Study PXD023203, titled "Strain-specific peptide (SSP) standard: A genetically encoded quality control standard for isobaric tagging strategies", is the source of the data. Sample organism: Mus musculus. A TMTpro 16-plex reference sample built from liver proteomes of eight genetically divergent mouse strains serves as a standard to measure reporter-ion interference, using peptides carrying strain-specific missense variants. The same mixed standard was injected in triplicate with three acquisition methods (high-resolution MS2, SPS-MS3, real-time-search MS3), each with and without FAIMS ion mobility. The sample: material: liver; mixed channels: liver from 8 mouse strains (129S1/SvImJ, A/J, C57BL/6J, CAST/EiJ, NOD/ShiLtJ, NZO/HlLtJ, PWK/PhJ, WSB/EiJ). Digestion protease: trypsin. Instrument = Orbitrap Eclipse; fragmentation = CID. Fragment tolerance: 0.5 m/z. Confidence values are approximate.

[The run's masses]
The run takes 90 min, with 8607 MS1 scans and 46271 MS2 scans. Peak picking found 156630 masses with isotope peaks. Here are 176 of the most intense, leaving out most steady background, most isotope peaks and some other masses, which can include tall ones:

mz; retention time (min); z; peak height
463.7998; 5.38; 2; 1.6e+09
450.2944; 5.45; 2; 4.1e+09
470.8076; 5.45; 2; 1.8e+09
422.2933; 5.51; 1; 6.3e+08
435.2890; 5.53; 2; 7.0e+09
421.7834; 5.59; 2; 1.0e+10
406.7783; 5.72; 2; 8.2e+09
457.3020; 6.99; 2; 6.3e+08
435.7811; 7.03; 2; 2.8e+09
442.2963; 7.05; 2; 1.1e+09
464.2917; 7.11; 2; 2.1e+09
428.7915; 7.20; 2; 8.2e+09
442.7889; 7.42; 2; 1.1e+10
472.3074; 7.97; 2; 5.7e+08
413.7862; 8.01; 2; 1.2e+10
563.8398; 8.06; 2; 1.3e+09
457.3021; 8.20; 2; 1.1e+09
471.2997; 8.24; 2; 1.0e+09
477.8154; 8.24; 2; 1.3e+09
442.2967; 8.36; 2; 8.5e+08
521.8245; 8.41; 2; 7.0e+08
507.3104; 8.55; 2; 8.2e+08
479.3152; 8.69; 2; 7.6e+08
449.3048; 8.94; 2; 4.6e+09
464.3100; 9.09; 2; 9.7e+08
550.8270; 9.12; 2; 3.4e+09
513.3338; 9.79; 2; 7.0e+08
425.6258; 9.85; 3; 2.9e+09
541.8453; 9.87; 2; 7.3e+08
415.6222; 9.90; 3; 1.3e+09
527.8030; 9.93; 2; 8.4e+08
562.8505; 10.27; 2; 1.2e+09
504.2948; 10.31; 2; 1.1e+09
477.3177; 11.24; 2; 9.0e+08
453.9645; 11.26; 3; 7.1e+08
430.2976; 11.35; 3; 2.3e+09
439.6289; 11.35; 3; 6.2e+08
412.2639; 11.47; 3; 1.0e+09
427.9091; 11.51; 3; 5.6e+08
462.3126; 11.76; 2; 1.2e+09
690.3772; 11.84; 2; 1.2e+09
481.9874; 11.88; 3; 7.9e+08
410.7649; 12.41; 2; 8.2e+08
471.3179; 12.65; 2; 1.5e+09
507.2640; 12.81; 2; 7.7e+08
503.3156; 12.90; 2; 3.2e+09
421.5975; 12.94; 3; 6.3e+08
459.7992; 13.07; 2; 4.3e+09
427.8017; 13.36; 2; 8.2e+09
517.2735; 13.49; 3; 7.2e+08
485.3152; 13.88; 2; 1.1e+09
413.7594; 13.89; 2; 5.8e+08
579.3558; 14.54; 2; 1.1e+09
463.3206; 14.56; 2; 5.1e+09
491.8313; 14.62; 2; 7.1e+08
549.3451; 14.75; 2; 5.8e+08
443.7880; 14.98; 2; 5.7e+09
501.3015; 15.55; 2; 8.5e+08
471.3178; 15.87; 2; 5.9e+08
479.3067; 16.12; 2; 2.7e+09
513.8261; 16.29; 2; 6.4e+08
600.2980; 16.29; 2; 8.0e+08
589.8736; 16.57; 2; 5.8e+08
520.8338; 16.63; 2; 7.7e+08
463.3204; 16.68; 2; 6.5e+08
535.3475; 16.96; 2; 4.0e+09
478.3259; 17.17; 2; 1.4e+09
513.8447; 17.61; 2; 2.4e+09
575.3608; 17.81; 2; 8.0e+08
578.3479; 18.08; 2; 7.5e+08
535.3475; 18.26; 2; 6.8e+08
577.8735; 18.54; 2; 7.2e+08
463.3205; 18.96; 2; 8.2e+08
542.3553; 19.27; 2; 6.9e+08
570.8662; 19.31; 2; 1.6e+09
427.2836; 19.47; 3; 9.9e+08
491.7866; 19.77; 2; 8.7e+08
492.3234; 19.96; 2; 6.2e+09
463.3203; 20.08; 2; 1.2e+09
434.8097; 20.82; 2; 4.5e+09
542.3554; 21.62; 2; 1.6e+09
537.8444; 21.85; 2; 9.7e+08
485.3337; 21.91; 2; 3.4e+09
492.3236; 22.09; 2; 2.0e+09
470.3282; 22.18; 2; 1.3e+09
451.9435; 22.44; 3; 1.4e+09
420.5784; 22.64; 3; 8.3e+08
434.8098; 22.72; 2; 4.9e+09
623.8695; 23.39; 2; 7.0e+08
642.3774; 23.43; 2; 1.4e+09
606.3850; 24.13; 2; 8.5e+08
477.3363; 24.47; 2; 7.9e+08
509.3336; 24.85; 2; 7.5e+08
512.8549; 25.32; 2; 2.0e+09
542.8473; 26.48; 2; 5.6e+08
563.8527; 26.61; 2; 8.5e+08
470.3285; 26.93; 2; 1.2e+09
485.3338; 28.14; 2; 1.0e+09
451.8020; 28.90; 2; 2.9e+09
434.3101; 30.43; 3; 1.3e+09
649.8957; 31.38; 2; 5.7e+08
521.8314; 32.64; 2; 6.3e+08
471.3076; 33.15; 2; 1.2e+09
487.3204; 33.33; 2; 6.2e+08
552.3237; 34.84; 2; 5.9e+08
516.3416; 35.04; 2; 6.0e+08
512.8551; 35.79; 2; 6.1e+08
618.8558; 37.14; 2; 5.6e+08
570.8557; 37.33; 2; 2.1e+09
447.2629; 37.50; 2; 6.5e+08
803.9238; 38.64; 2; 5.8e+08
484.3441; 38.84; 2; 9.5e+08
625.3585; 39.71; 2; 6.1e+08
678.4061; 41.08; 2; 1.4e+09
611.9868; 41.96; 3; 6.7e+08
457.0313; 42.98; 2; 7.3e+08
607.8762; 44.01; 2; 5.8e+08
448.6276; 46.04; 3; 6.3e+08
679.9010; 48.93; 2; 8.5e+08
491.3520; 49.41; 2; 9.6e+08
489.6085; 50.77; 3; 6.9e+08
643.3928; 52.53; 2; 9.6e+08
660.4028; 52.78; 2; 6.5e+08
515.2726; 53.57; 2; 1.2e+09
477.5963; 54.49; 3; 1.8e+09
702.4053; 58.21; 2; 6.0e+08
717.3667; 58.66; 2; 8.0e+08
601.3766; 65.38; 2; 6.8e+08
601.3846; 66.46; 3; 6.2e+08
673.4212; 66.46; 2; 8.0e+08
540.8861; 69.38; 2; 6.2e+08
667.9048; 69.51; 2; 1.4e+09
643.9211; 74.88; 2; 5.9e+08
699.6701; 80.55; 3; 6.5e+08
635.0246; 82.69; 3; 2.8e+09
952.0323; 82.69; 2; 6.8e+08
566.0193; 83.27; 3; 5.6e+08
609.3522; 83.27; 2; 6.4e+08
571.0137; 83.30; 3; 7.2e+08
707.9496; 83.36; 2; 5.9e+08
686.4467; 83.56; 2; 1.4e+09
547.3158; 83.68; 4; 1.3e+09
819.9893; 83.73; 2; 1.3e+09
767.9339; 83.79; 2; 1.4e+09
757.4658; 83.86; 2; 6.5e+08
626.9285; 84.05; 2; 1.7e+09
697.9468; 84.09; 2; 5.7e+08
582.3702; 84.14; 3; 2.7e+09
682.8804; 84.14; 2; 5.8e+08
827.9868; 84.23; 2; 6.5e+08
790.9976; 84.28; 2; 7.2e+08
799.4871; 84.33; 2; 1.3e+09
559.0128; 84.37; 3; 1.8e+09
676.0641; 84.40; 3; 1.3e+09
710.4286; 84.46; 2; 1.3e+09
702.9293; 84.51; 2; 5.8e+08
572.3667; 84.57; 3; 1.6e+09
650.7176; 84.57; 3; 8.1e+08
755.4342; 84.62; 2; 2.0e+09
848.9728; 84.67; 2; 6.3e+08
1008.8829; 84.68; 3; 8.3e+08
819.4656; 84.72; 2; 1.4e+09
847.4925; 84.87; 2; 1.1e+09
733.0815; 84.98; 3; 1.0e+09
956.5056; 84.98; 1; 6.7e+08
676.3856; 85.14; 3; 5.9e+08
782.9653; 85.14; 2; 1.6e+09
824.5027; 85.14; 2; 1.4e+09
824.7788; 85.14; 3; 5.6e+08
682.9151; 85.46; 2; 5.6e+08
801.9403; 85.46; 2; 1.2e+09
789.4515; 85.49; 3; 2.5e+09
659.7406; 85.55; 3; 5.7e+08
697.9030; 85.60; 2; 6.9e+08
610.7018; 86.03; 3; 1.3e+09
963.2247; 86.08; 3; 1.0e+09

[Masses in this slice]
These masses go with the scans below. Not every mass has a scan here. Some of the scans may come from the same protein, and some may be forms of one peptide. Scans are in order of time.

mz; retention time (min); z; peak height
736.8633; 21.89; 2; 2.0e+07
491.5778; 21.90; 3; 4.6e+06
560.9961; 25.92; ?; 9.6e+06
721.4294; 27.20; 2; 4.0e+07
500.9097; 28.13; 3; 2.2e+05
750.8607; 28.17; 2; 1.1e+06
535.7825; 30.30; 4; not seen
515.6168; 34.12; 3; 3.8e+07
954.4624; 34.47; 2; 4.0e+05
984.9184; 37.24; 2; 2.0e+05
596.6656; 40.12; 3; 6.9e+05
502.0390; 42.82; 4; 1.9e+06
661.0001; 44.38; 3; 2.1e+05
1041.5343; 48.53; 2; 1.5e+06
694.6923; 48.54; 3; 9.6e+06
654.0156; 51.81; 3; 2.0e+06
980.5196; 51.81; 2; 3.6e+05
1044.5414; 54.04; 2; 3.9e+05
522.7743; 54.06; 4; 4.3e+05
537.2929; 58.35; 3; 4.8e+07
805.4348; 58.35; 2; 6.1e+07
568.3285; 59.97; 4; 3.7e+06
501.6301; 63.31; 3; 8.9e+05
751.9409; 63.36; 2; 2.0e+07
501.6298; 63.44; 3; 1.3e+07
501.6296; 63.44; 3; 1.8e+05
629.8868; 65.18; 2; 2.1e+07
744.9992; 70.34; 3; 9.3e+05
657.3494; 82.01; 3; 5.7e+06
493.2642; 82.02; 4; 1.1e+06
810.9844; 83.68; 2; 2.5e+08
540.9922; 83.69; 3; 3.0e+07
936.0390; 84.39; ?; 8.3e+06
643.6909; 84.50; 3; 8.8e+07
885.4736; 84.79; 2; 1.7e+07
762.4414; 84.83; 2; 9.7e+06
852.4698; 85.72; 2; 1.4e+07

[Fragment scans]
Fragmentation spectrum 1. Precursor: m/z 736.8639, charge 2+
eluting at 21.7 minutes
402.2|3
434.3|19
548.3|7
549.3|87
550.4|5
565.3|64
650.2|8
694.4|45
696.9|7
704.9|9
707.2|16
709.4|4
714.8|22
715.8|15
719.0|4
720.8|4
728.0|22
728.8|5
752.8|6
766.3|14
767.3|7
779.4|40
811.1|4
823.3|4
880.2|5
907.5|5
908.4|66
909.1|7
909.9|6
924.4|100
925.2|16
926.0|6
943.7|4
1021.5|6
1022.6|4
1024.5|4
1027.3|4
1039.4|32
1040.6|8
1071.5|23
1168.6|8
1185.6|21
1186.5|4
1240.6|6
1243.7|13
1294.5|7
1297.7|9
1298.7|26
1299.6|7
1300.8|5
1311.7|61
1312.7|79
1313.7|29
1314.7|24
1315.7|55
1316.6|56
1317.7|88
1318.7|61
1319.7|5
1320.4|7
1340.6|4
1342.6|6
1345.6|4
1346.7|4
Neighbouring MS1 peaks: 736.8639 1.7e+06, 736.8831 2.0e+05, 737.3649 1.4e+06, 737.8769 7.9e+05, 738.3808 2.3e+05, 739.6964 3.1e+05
Ranking: {"[TMTpro]-EDTEEYNLR": 0.99}
Annotated peaks: 402.2 [y3+], 434.3 [b1+], 548.3 [y4-NH3+], 549.3 [b2+], 550.4 [b2+ isotope], 565.3 [y4+], 694.4 [y5+], 728.0 [precursor-H2O++], 779.4 [b4+], 907.5 [y7-NH3+], 908.4 [b5+], 924.4 [y7+], 1021.5 [y8-H2O+], 1022.6 [y8-H2O+ isotope], 1039.4 [y8+], 1040.6 [y8+ isotope], 1071.5 [b6+], 1168.6 [b7-NH3+], 1185.6 [b7+], 1186.5 [b7+ isotope], 1298.7 [b8+], 1299.6 [b8+ isotope]

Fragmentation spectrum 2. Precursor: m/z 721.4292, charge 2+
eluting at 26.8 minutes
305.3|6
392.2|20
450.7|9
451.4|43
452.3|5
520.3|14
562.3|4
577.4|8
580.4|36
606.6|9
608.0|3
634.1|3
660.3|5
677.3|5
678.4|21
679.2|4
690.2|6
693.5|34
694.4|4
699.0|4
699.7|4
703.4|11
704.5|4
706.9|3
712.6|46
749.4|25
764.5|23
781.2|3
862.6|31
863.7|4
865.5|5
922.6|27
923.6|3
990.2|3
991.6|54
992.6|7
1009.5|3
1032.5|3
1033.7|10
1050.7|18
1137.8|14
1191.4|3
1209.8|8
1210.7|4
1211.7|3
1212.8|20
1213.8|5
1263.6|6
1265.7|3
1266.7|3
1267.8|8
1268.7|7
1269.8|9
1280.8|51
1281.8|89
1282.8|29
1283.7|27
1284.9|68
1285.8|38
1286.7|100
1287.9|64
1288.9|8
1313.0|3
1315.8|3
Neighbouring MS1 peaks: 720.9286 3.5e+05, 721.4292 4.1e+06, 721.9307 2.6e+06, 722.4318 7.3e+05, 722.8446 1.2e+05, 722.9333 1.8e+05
Ranking: {"[TMTpro]-SQGTALEK[TMTpro]": 0.99}
Annotated peaks: 392.2 [b1+], 451.4 [y1+], 452.3 [y1+ isotope], 520.3 [b2+], 577.4 [b3+], 580.4 [y2+], 660.3 [b4-H2O+], 678.4 [b4+], 679.2 [b4+ isotope], 693.5 [y3+], 694.4 [y3+ isotope], 712.6 [precursor-H2O++], 749.4 [b5+], 764.5 [y4+], 862.6 [b6+], 863.7 [b6+ isotope], 865.5 [y5+], 922.6 [y6+], 923.6 [y6+ isotope], 991.6 [b7+], 992.6 [b7+ isotope], 1033.7 [y7-NH3+], 1050.7 [y7+]

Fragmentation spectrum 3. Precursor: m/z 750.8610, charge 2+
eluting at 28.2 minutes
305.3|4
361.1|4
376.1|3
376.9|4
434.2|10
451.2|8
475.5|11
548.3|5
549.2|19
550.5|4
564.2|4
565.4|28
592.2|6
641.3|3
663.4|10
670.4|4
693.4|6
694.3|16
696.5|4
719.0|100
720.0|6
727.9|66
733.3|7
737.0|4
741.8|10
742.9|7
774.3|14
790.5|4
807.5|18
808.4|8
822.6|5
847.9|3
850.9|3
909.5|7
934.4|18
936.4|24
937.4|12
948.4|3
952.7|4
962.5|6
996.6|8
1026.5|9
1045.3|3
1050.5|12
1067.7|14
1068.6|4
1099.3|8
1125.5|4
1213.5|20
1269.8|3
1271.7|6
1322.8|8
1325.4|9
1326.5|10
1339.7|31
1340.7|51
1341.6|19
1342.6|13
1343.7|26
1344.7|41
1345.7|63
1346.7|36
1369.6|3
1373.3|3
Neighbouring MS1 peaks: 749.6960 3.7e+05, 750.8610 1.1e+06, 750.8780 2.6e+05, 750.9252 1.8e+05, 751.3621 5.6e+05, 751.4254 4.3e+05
Against scan 1, the neutral mass is about 27.99 Da heavier. Recurring here: that scan's b1+, b2+, y4+ and y5+. Shifted by that mass: scan 1's b5+ to 936.4, b6+ to 1099.3, b7+ to 1213.5, b8+ to 1326.5.
Ranking: {"[TMTpro]-EDT[Formyl]EEYNLR": 0.85}
Annotated peaks: 434.2 [b1+], 548.3 [y4-NH3+], 549.2 [b2+], 565.4 [y4+], 694.3 [y5+], 741.8 [precursor-H2O++], 934.4 [y7-H2O+], 936.4 [b5+], 937.4 [b5+ isotope], 1099.3 [b6+], 1213.5 [b7+], 1326.5 [b8+]

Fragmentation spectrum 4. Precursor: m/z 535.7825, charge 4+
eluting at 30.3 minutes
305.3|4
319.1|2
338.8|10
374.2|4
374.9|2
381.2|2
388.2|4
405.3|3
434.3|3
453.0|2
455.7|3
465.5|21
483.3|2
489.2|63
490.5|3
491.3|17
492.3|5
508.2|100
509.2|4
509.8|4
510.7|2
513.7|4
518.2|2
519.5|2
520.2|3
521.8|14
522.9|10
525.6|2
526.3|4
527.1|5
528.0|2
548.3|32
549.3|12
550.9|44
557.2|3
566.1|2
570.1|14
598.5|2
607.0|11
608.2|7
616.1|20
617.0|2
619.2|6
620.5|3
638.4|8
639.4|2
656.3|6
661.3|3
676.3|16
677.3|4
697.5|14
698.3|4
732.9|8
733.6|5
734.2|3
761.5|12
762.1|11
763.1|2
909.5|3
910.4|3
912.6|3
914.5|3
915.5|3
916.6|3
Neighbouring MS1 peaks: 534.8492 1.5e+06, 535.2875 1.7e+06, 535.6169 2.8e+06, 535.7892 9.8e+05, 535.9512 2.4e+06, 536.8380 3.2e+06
Ranking: {"[TMTpro]-VRPASSAASVYAGAGGS[Formyl]GSR": 0.65, "[TMTpro]-VRPASSAASVYAGAGGSGS[Formyl]R": 0.20}
Annotated peaks (best match): 319.1 [y3+], 338.8 [y8++], 434.3 [y4+], 455.7 [y10++], 491.3 [y5+], 492.3 [y5+ isotope], 548.3 [y6+], 549.3 [y6+ isotope], 607.0 [b10-H2O++], 616.1 [b10++], 619.2 [y7+], 676.3 [y8+], 677.3 [y8+ isotope], 697.5 [b11++], 761.5 [b13++]

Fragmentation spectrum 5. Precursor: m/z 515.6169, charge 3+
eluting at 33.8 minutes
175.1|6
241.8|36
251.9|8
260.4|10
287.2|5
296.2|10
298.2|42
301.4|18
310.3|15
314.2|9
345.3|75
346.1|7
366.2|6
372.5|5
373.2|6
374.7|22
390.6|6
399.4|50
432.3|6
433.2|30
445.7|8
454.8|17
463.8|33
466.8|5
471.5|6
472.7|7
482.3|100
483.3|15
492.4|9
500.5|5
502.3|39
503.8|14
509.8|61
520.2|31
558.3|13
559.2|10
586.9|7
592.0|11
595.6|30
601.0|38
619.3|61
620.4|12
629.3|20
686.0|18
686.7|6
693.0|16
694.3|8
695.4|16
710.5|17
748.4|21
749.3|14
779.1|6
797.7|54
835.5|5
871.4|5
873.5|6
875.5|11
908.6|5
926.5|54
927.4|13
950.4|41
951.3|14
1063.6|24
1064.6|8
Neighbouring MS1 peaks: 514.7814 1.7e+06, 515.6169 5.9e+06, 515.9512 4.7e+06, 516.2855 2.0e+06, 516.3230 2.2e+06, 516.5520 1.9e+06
Ranking: {"[TMTpro]-QSVESDIHGLR": 0.99}
Annotated peaks: 175.1 [y1+], 241.8 [y4++], 298.2 [y5++], 345.3 [y3+], 399.4 [y7++], 433.2 [b1+], 454.8 [y8-H2O++], 463.8 [y8++], 466.8 [b6-H2O++], 482.3 [y4+], 483.3 [y4+ isotope], 492.4 [a2+], 502.3 [b2-H2O+], 509.8 [precursor-H2O+++], 520.2 [b2+], 592.0 [b8-H2O++], 595.6 [y5+], 601.0 [b8++], 619.3 [b3+], 620.4 [b3+ isotope], 629.3 [b9++], 686.0 [b10++], 710.5 [y6+], 748.4 [b4+], 835.5 [b5+], 926.5 [y8+], 927.4 [y8+ isotope], 950.4 [b6+], 951.3 [b6+ isotope], 1063.6 [b7+], 1064.6 [b7+ isotope]

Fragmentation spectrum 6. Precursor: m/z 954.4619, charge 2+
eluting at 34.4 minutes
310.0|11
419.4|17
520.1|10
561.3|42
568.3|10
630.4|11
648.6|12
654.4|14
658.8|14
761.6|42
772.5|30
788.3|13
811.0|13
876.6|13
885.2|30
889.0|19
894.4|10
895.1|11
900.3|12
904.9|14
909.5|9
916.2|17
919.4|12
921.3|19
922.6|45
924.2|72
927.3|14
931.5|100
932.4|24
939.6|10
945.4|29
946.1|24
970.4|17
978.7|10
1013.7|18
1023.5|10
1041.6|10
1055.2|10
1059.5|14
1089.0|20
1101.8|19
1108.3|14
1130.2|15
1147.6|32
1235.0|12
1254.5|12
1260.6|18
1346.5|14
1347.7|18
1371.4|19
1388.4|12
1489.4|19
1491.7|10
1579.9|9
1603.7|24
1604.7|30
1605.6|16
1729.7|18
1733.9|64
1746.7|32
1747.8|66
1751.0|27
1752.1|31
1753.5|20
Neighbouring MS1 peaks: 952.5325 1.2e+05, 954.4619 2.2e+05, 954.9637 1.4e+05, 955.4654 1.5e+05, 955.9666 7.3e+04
Ranking: {"[TMTpro]-NTQINNS[Formyl]WGQEER": 0.80}
Annotated peaks: 419.4 [b1+], 561.3 [y4+], 630.4 [b3-H2O+], 648.6 [b3+], 761.6 [b4+], 919.4 [y7+], 945.4 [precursor-H2O++], 1147.6 [y9+], 1260.6 [y10+], 1347.7 [b9+], 1388.4 [y11+], 1604.7 [b11+], 1605.6 [b11+ isotope], 1733.9 [b12+]

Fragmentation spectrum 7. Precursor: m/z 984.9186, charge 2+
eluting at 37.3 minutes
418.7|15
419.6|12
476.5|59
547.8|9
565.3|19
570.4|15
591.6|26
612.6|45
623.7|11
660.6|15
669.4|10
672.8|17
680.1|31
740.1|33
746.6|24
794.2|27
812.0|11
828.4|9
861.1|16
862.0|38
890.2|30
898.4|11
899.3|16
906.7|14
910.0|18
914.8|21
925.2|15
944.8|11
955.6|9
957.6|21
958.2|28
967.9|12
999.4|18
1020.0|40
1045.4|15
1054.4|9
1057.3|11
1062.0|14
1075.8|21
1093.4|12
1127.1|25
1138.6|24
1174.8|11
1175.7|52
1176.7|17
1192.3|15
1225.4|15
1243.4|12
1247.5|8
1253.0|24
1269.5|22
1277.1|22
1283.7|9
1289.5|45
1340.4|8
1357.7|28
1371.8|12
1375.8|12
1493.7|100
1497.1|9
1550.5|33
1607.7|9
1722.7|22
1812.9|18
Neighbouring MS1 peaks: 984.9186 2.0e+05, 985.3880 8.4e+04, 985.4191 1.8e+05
Ranking: {"[TMTpro]-GSYGGGDGGYNGFGGDGGN": 0.99}
Annotated peaks: 476.5 [y6+], 612.6 [b3+], 669.4 [b4+], 680.1 [y8+], 794.2 [y9+], 898.4 [b7+], 955.6 [b8+], 957.6 [y10+], 1054.4 [y12-NH3+], 1175.7 [b10+], 1176.7 [b10+ isotope], 1243.4 [y14+], 1289.5 [b11+], 1340.4 [y16-NH3+], 1357.7 [y16+], 1493.7 [b13+], 1550.5 [b14+], 1607.7 [y18+ or b15+], 1722.7 [b16+]

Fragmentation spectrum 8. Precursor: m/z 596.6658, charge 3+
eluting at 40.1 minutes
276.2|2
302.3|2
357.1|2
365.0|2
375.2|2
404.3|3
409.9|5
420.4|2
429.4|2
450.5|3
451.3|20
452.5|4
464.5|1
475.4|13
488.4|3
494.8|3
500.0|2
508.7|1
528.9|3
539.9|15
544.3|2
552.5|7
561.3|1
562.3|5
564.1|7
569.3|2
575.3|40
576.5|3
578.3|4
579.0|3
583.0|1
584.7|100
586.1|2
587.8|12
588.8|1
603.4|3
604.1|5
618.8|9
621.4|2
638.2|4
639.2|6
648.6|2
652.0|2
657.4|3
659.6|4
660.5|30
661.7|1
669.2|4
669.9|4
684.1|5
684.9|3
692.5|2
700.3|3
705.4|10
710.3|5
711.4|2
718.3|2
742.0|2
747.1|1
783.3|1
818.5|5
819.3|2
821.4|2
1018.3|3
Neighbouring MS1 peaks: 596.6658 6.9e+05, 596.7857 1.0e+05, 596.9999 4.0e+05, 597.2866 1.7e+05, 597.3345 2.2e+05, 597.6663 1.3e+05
Ranking: {"[TMTpro]-AAVGSGAMEASTK[TMTpro]": 0.99}
Annotated peaks: 409.9 [b7++], 451.3 [y1+], 475.4 [b8++], 539.9 [b9++], 552.5 [y2+], 575.3 [b10++], 584.7 [y9-H2O++ or y9-NH3++], 603.4 [b4+], 618.8 [b11++], 621.4 [y3-H2O+], 660.5 [b12-H2O++], 710.3 [y4+], 711.4 [y4+ isotope], 818.5 [b7+]

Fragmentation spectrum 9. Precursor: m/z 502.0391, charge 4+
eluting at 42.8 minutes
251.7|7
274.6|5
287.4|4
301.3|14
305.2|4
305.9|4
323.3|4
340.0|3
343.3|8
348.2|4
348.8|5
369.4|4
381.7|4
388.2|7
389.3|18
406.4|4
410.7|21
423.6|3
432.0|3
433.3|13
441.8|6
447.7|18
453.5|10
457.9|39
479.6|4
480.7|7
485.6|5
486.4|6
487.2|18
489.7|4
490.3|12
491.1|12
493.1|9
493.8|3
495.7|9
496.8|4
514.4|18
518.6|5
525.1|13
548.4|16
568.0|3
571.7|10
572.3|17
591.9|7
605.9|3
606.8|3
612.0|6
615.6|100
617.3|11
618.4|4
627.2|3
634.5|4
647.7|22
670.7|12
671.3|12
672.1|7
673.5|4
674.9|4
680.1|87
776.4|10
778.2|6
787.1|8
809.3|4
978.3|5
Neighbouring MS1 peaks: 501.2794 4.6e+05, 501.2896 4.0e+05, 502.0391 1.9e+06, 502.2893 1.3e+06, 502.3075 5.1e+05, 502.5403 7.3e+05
Ranking: {"[TMTpro]-QS[Formyl]VESDIHGLRK[TMTpro]": 0.90}
Annotated peaks: 343.3 [y6+++], 410.7 [y8+++], 433.3 [b1+], 457.9 [y5++], 514.4 [y6++], 525.1 [y11+++], 548.4 [b2+], 572.3 [y7++], 615.6 [y8++], 680.1 [y9++], 776.4 [b4+], 787.1 [y11++]

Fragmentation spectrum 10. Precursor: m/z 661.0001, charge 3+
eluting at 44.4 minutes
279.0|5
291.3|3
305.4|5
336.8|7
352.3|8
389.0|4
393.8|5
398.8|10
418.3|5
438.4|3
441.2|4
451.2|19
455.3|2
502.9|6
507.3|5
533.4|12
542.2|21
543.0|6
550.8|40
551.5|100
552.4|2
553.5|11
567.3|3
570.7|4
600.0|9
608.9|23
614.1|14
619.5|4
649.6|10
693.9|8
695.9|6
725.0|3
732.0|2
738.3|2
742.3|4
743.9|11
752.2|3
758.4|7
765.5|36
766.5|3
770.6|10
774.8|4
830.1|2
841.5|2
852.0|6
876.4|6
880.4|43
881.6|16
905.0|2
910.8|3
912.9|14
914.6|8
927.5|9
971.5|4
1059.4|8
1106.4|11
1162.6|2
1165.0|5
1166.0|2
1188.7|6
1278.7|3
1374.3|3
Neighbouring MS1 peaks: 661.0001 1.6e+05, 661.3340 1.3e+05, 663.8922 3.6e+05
Ranking: {"[TMTpro]-ITMDDPEGDHDK[TMTpro]": 0.99}
Annotated peaks: 352.3 [y3++], 418.3 [b1+], 451.2 [y1+], 502.9 [y6++], 542.2 [y7-H2O++], 551.5 [y7++], 553.5 [b7++], 600.0 [y8-H2O++], 608.9 [y8++], 732.0 [y10++], 765.5 [b4+], 766.5 [b4+ isotope], 880.4 [b5+], 881.6 [b5+ isotope], 1106.4 [b7+], 1278.7 [b9+]

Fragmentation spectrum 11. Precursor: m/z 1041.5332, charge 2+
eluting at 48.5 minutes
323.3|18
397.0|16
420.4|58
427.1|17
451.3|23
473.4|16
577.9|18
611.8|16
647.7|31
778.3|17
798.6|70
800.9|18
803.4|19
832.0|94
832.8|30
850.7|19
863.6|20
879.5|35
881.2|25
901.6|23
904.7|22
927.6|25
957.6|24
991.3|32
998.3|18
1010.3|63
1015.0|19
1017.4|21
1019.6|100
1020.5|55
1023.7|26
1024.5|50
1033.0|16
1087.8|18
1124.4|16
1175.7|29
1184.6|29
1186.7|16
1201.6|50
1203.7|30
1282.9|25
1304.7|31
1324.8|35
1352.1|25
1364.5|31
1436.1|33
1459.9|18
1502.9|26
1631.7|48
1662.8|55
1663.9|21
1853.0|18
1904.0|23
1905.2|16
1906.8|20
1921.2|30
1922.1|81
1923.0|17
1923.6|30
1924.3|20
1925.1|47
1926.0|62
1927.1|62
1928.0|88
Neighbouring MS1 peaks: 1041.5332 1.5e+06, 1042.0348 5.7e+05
Ranking: {"[TMTpro]-DINAYNGETPTEK[TMTpro] with a sodium ion in place of a proton (+21.982 Da) (unlocalised)": 0.90}
Annotated peaks: 420.4 [b1+], 451.3 [y1+], 778.3 [y4+], 832.0 [y12++], 863.6 [b5-H2O+], 879.5 [y5+], 1087.8 [y7+], 1184.6 [y8-NH3+], 1186.7 [b8-NH3+], 1201.6 [y8+], 1203.7 [b8+], 1304.7 [b9+], 1364.5 [y9+], 1502.9 [b11+], 1631.7 [b12+], 1662.8 [y12+], 1663.9 [y12+ isotope]

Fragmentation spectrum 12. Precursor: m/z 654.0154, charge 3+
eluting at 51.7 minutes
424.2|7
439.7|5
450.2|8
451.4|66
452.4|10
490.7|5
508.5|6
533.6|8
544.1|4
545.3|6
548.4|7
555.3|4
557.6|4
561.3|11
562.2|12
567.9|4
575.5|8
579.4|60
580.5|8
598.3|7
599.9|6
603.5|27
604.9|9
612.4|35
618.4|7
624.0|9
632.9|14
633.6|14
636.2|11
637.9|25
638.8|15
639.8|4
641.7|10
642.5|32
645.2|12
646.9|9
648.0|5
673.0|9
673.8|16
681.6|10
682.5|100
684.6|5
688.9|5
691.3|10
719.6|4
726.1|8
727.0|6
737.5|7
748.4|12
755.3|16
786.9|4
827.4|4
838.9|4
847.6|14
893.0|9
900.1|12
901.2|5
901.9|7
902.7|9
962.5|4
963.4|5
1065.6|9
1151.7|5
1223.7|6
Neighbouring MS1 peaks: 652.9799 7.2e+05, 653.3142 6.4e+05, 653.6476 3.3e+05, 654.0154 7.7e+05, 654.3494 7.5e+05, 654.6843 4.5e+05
Ranking: {"[TMTpro]-SDGALVDCGTSAQK[TMTpro]": 0.99}
Annotated peaks: 451.4 [y1+], 452.4 [y1+ isotope], 533.6 [b8++], 557.6 [y8++], 561.3 [y2-H2O+], 562.2 [b9++ or y2-NH3+], 579.4 [y2+], 580.5 [y2+ isotope], 603.5 [b10-H2O++], 612.4 [b10++], 646.9 [b11-H2O++], 682.5 [b12-H2O++], 691.3 [b12++], 719.6 [y4-H2O+], 737.5 [y4+], 748.4 [b5+], 755.3 [b13++], 847.6 [b6+], 962.5 [b7+], 1065.6 [b8+], 1223.7 [b10+]

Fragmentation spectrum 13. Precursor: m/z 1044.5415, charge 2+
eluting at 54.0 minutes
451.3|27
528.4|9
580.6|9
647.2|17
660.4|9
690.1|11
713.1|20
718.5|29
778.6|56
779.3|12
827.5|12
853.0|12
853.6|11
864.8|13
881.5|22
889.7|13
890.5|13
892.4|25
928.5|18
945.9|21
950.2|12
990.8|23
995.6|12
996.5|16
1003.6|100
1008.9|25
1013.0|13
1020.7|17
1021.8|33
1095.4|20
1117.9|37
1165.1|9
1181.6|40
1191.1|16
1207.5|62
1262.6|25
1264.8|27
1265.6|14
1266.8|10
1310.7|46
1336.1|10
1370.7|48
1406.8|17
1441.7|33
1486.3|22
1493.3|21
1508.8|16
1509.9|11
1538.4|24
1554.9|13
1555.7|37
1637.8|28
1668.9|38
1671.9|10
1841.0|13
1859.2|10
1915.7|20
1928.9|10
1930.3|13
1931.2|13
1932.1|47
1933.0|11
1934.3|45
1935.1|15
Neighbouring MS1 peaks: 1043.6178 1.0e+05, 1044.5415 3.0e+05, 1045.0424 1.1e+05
Compared with scan 11, this peptide measures about 6.02 Da heavier. Shared peaks include scan 11's y1+. Shifted by that mass: scan 11's b9+ to 1310.7, b11+ to 1508.8, b12+ to 1637.8, y8+ to 1207.5, y9+ to 1370.7.
Ranking: {"[TMTpro]-DINAYNGET[Formyl]PTEK[TMTpro]": 0.90}
Annotated peaks: 451.3 [y1+], 647.2 [b3+], 718.5 [b4+], 778.6 [y4+ or y11++], 881.5 [b5+], 890.5 [y5-NH3+], 995.6 [b6+], 1181.6 [b8+], 1207.5 [y8+], 1310.7 [b9+], 1370.7 [y9+], 1441.7 [y10+], 1508.8 [b11+], 1509.9 [b11+ isotope], 1555.7 [y11+], 1637.8 [b12+], 1668.9 [y12+]

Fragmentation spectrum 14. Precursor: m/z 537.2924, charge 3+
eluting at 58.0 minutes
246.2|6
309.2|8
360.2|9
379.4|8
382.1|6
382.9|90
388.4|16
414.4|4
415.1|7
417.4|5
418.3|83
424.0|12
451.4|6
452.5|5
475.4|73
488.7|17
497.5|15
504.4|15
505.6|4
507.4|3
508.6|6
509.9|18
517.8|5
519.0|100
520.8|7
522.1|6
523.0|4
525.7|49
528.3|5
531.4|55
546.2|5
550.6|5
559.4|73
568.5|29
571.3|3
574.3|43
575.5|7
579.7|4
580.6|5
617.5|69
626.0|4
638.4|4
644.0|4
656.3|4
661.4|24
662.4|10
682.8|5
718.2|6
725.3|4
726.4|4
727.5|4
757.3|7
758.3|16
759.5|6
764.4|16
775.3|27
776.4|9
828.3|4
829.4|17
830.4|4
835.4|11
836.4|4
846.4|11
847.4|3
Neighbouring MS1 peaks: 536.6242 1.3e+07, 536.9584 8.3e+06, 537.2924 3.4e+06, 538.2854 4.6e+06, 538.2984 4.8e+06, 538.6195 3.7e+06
Ranking: {"[TMTpro]-AQIFANSVDNAR": 0.99}
Annotated peaks: 246.2 [y2+], 309.2 [b3++], 360.2 [y3+], 382.9 [b4++], 388.4 [y7++], 424.0 [y8++], 475.4 [y4+ or b6++], 497.5 [y9++], 504.4 [b2+], 505.6 [b2+ isotope], 509.9 [b7-H2O++], 519.0 [b7++], 531.4 [precursor-H2O+++], 559.4 [b8-H2O++], 568.5 [b8++], 574.3 [y5+], 575.5 [y5+ isotope], 617.5 [b3+], 661.4 [y6+], 662.4 [y6+ isotope], 764.4 [b4+], 775.3 [y7+], 776.4 [y7+ isotope], 835.4 [b5+], 836.4 [b5+ isotope], 846.4 [y8+], 847.4 [y8+ isotope]

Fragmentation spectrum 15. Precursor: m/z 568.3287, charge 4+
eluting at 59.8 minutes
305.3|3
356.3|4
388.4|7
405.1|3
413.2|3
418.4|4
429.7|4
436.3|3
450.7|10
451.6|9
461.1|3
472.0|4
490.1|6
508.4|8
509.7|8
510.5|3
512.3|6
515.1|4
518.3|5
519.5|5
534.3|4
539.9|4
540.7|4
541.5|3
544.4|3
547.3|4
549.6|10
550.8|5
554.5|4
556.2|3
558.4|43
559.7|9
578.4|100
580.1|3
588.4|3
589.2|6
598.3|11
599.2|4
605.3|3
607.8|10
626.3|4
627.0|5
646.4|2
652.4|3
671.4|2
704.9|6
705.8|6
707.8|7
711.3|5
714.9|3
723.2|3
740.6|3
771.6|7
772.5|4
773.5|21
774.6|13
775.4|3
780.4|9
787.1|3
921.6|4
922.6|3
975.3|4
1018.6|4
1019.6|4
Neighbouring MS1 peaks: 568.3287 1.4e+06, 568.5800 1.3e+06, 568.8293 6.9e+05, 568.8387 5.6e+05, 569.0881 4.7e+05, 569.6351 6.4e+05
Ranking: {"[TMTpro]-MSEAK[TMTpro]PPPLLGQHTR": 0.99}
Annotated peaks: 413.2 [y3+], 436.3 [b1+], 509.7 [y9++], 549.6 [y10-H2O++], 558.4 [y10++], 578.4 [b5++], 598.3 [y5+], 599.2 [y5+ isotope], 652.4 [b3+], 711.3 [y6+], 723.2 [b4+], 780.4 [b9++], 921.6 [y8+], 922.6 [y8+ isotope], 1018.6 [y9+]

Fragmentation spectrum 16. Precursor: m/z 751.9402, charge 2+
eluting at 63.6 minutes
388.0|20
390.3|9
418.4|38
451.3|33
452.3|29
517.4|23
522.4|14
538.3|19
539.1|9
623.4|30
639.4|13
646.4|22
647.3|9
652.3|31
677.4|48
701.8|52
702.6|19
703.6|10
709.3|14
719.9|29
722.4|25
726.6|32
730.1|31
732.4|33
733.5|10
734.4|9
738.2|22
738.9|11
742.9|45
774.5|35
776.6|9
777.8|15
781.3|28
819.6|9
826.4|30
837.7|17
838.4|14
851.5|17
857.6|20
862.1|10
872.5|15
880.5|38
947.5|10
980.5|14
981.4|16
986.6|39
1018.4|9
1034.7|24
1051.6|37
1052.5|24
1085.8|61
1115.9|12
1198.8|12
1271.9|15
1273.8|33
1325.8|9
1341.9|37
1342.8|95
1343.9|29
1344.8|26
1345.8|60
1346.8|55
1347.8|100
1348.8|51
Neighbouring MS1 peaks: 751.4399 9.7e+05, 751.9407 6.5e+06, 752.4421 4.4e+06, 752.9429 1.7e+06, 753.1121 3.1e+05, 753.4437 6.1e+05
Ranking: {"[TMTpro]-FAEEVTAK[TMTpro]": 0.99}
Annotated peaks: 451.3 [y1+], 452.3 [b1+], 522.4 [y2+], 623.4 [y3+], 652.3 [b3+], 722.4 [y4+], 742.9 [precursor-H2O++], 781.3 [b4+], 851.5 [y5+], 880.5 [b5+], 980.5 [y6+], 981.4 [b6+], 1051.6 [y7+]

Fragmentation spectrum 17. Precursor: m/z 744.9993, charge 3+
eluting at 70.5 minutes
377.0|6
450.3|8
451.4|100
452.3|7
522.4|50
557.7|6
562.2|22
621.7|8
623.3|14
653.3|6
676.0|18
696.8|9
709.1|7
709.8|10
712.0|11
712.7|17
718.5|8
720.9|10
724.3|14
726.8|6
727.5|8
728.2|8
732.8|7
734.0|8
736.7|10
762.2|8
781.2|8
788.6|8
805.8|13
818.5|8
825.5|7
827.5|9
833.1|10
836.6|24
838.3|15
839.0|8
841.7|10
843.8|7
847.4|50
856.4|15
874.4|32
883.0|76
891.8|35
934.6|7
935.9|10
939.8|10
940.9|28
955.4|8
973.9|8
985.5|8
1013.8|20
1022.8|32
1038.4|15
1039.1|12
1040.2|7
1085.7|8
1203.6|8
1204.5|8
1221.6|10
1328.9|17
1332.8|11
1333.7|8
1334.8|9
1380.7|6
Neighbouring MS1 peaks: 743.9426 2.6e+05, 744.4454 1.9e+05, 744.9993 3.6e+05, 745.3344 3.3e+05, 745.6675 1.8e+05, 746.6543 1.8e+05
Ranking: {"[Acetyl]-M[Oxidation]ENEFTYEDYETTAK[TMTpro]": 0.99}
Annotated peaks: 451.4 [y1+], 452.3 [y1+ isotope], 522.4 [y2+], 562.2 [b4+], 712.7 [y9++], 805.8 [b12++], 827.5 [y11-H2O++], 836.6 [y11++], 847.4 [b13-H2O++], 856.4 [b13++], 883.0 [b14-H2O++], 891.8 [b14++], 955.4 [b7-H2O+], 1022.8 [y14++]

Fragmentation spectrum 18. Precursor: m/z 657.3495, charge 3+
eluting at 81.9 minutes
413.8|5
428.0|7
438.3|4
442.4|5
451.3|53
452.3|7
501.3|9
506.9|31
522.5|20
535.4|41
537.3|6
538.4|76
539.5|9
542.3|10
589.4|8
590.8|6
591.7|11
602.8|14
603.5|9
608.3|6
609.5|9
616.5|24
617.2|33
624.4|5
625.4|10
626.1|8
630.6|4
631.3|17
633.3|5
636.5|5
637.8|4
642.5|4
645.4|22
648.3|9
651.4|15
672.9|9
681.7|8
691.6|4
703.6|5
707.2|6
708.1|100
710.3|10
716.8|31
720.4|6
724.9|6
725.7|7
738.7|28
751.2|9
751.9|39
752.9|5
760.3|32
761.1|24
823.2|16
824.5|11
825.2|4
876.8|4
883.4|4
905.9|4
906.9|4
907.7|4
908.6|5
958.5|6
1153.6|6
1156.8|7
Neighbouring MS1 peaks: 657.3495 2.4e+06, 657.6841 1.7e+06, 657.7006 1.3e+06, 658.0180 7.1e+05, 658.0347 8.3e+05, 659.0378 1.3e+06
Ranking: {"[TMTpro]-FHMYEGYSLSK[TMTpro]": 0.99}
Annotated peaks: 451.3 [y1+], 506.9 [b5++], 535.4 [b6++], 538.4 [y2+], 539.5 [y2+ isotope], 589.4 [b2+], 617.2 [b7++], 626.1 [y8++], 691.6 [y9++], 708.1 [b9-H2O++], 716.8 [b9++], 738.7 [y4+], 760.3 [b10++ or y10++], 883.4 [b4+], 958.5 [y6+]

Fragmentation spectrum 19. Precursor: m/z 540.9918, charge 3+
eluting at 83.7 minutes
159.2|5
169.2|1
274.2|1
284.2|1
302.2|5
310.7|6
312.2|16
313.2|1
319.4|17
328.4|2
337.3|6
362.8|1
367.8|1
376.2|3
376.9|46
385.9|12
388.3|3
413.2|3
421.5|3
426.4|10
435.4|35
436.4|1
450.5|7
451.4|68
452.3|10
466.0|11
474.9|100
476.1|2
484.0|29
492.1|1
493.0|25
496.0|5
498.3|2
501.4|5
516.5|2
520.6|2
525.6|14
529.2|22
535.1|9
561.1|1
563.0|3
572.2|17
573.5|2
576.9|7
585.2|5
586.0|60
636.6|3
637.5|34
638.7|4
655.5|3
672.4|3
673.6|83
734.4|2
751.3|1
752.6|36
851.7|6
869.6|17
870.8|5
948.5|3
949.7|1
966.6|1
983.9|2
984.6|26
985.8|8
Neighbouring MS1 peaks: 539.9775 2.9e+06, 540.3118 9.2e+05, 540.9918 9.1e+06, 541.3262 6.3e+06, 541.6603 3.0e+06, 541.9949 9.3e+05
Ranking: {"[TMTpro]-PVATPVDWK[TMTpro]": 0.99}
Annotated peaks: 159.2 [imm W], 319.4 [y2++], 337.3 [b4++], 376.9 [b5-H2O++ or y3++], 385.9 [b5++], 426.4 [y4++ or b6-H2O++], 435.4 [b6++], 451.4 [y1+], 452.3 [y1+ isotope], 466.0 [y5-H2O++], 474.9 [y5++], 484.0 [b7-H2O++], 493.0 [b7++], 501.4 [b2+], 525.6 [y6++], 535.1 [precursor-H2O+++], 576.9 [b8-H2O++], 586.0 [b8++], 637.5 [y2+], 655.5 [b4-H2O+], 673.6 [b4+], 734.4 [y3-H2O+], 752.6 [y3+], 869.6 [b6+], 870.8 [b6+ isotope], 948.5 [y5+], 949.7 [y5+ isotope], 984.6 [b7+], 985.8 [b7+ isotope]

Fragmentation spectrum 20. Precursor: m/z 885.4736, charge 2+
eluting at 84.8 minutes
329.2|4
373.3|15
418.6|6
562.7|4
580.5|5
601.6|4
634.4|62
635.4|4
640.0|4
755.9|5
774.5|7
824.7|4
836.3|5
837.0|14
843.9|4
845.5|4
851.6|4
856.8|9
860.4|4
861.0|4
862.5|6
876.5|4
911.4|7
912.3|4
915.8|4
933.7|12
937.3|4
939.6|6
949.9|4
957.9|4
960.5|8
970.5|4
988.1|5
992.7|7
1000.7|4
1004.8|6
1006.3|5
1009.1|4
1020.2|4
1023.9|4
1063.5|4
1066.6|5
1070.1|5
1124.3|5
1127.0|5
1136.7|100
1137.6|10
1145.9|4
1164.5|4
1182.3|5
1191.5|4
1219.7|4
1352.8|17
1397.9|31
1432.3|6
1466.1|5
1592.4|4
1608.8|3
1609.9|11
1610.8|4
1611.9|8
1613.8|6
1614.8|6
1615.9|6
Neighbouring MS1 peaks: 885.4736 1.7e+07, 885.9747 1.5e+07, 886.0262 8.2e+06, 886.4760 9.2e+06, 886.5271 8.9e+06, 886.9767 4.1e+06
Ranking: {"[TMTpro]-ITDPQYFLDTPR": 0.90}
Annotated peaks: 373.3 [y3+], 634.4 [b3+], 635.4 [b3+ isotope], 876.5 [precursor-H2O++], 1004.8 [b6-H2O+], 1136.7 [y9+], 1137.6 [y9+ isotope], 1352.8 [y11+], 1397.9 [b9+]

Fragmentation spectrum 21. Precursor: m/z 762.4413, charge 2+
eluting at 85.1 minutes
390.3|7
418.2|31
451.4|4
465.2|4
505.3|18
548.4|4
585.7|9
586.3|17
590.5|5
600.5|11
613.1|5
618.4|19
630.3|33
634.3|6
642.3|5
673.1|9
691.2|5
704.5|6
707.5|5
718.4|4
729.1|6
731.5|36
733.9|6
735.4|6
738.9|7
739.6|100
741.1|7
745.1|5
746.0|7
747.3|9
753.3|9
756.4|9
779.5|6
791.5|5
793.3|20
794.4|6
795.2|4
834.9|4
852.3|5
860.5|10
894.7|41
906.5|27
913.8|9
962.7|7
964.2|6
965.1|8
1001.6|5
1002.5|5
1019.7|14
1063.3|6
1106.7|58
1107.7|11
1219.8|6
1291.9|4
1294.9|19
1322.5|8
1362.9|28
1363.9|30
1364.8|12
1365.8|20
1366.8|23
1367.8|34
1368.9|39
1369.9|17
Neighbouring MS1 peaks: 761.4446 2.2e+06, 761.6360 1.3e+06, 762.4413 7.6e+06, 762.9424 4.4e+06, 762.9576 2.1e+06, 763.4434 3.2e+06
Ranking: {"[TMTpro]-LSILYPAT[Formyl]TGR": 0.45, "[TMTpro]-LSILYPATT[Formyl]GR": 0.45}
Annotated peaks (best match): 390.3 [a1+], 418.2 [b1+], 505.3 [b2+], 590.5 [a3+], 600.5 [b3-H2O+], 618.4 [b3+], 630.3 [y6+], 731.5 [b4+], 753.3 [precursor-H2O++], 793.3 [y7+], 794.4 [y7+ isotope], 894.7 [b5+], 906.5 [y8+], 1001.6 [y9-H2O+], 1019.7 [y9+], 1106.7 [y10+], 1107.7 [y10+ isotope]

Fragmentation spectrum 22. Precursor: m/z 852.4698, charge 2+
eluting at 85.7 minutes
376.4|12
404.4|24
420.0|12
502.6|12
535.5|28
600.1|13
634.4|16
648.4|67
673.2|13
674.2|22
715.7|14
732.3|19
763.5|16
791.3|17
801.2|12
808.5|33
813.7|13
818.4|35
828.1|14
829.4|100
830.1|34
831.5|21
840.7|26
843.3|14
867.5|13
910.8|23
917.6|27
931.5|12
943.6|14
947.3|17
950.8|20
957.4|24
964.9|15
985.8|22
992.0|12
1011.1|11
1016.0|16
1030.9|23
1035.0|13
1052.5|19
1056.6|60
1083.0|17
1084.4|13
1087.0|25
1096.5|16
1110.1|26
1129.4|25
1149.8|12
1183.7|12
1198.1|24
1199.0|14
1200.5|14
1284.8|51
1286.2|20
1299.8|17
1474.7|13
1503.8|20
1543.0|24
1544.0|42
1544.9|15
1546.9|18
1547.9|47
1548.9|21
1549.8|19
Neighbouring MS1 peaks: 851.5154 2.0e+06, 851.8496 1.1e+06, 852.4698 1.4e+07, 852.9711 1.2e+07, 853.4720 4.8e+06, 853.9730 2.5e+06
Ranking: {"[TMTpro]-DLDVAVLVGS[Formyl]MPR": 0.80}
Annotated peaks: 648.4 [b3+], 674.2 [y6+], 818.4 [b5+], 917.6 [b6+], 957.4 [y9+], 1056.6 [y10+], 1284.8 [y12+]

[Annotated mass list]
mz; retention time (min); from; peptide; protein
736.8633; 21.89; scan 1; [TMTpro]-EDTEEYNLR; Hnrnpa3
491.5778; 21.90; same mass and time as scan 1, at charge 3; [TMTpro]-EDTEEYNLR; Hnrnpa3
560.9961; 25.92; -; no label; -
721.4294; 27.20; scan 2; [TMTpro]-SQGTALEK[TMTpro]; Mdh1
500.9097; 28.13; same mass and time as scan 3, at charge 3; [TMTpro]-EDT[Formyl]EEYNLR; Hnrnpa3
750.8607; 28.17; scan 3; [TMTpro]-EDT[Formyl]EEYNLR; Hnrnpa3
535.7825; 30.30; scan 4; [TMTpro]-VRPASSAASVYAGAGGS[Formyl]GSR (site uncertain); Krt18 (or a close relative)
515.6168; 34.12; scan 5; [TMTpro]-QSVESDIHGLR; Krt18 (or a close relative)
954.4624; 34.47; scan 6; [TMTpro]-NTQINNS[Formyl]WGQEER (uncertain); Lgals9, if the peptide is right
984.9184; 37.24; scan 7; [TMTpro]-GSYGGGDGGYNGFGGDGGN; Hnrnpa3
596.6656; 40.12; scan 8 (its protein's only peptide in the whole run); [TMTpro]-AAVGSGAMEASTK[TMTpro]; Tlcd4 (rests on one peptide)
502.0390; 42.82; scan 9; [TMTpro]-QS[Formyl]VESDIHGLRK[TMTpro]; Krt18 (or a close relative)
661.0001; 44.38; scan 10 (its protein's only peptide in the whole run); [TMTpro]-ITMDDPEGDHDK[TMTpro]; Dhrs7l (rests on one peptide)
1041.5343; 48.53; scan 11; [TMTpro]-DINAYNGETPTEK[TMTpro] plus a sodium ion in place of a proton (+21.982 Da), site not determined; Prdx6
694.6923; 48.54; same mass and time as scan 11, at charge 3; [TMTpro]-DINAYNGETPTEK[TMTpro] with a sodium ion in place of a proton (+21.982 Da); the site is not settled; Prdx6
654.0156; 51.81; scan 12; [TMTpro]-SDGALVDCGTSAQK[TMTpro]; Spr
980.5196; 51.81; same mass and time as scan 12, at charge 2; [TMTpro]-SDGALVDCGTSAQK[TMTpro]; Spr
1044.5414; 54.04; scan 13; [TMTpro]-DINAYNGET[Formyl]PTEK[TMTpro]; Prdx6
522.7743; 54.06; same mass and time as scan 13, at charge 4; [TMTpro]-DINAYNGET[Formyl]PTEK[TMTpro]; Prdx6
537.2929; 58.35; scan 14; [TMTpro]-AQIFANSVDNAR; Krt18 (or a close relative)
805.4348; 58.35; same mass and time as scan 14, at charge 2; [TMTpro]-AQIFANSVDNAR; Krt18 (or a close relative)
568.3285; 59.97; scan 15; [TMTpro]-MSEAK[TMTpro]PPPLLGQHTR; Sugct
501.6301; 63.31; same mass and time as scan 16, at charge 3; [TMTpro]-FAEEVTAK[TMTpro]; Sugct
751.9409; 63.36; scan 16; [TMTpro]-FAEEVTAK[TMTpro]; Sugct
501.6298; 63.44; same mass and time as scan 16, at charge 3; [TMTpro]-FAEEVTAK[TMTpro]; Sugct
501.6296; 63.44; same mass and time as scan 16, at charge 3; [TMTpro]-FAEEVTAK[TMTpro]; Sugct
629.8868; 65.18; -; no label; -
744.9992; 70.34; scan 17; [Acetyl]-M[Oxidation]ENEFTYEDYETTAK[TMTpro]; Pnp
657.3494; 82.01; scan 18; [TMTpro]-FHMYEGYSLSK[TMTpro]; Pnp
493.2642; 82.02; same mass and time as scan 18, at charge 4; [TMTpro]-FHMYEGYSLSK[TMTpro]; Pnp
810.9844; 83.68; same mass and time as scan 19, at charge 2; [TMTpro]-PVATPVDWK[TMTpro]; Prdx6
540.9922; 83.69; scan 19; [TMTpro]-PVATPVDWK[TMTpro]; Prdx6
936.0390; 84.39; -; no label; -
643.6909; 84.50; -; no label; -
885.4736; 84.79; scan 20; [TMTpro]-ITDPQYFLDTPR; Hyi
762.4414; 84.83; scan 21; [TMTpro]-LSILYPAT[Formyl]TGR (site uncertain); Prdx6
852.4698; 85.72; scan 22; [TMTpro]-DLDVAVLVGS[Formyl]MPR (uncertain); Mdh1, if the peptide is right

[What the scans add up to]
- Scans 1, 3 and 7: 2 peptides of Heterogeneous nuclear ribonucleoprotein A3 (Hnrnpa3, Q8BG05). These scans cover residues 135-143 and 258-276 of its 379 residues.
- Scans 4, 5, 9 and 14: 4 peptides of Keratin, type I cytoskeletal 18 (Krt18, P05784). These scans cover residues 27-46, 131-142 and 169-180 of its 423 residues.
- Scans 11, 13, 19 and 21: 3 peptides of Peroxiredoxin-6 (Prdx6, O08709). These scans cover residues 85-97, 145-155 and 174-182 of its 224 residues.
- Scans 15 and 16: 2 peptides of Succinyl-CoA:glutarate CoA-transferase (Sugct, Q7TNE1). These scans cover residues 328-335 and 393-407 of its 436 residues.
- Scans 17 and 18: 2 peptides of Purine nucleoside phosphorylase (Pnp, P23492). These scans cover residues 1-15 and 85-95 of its 289 residues.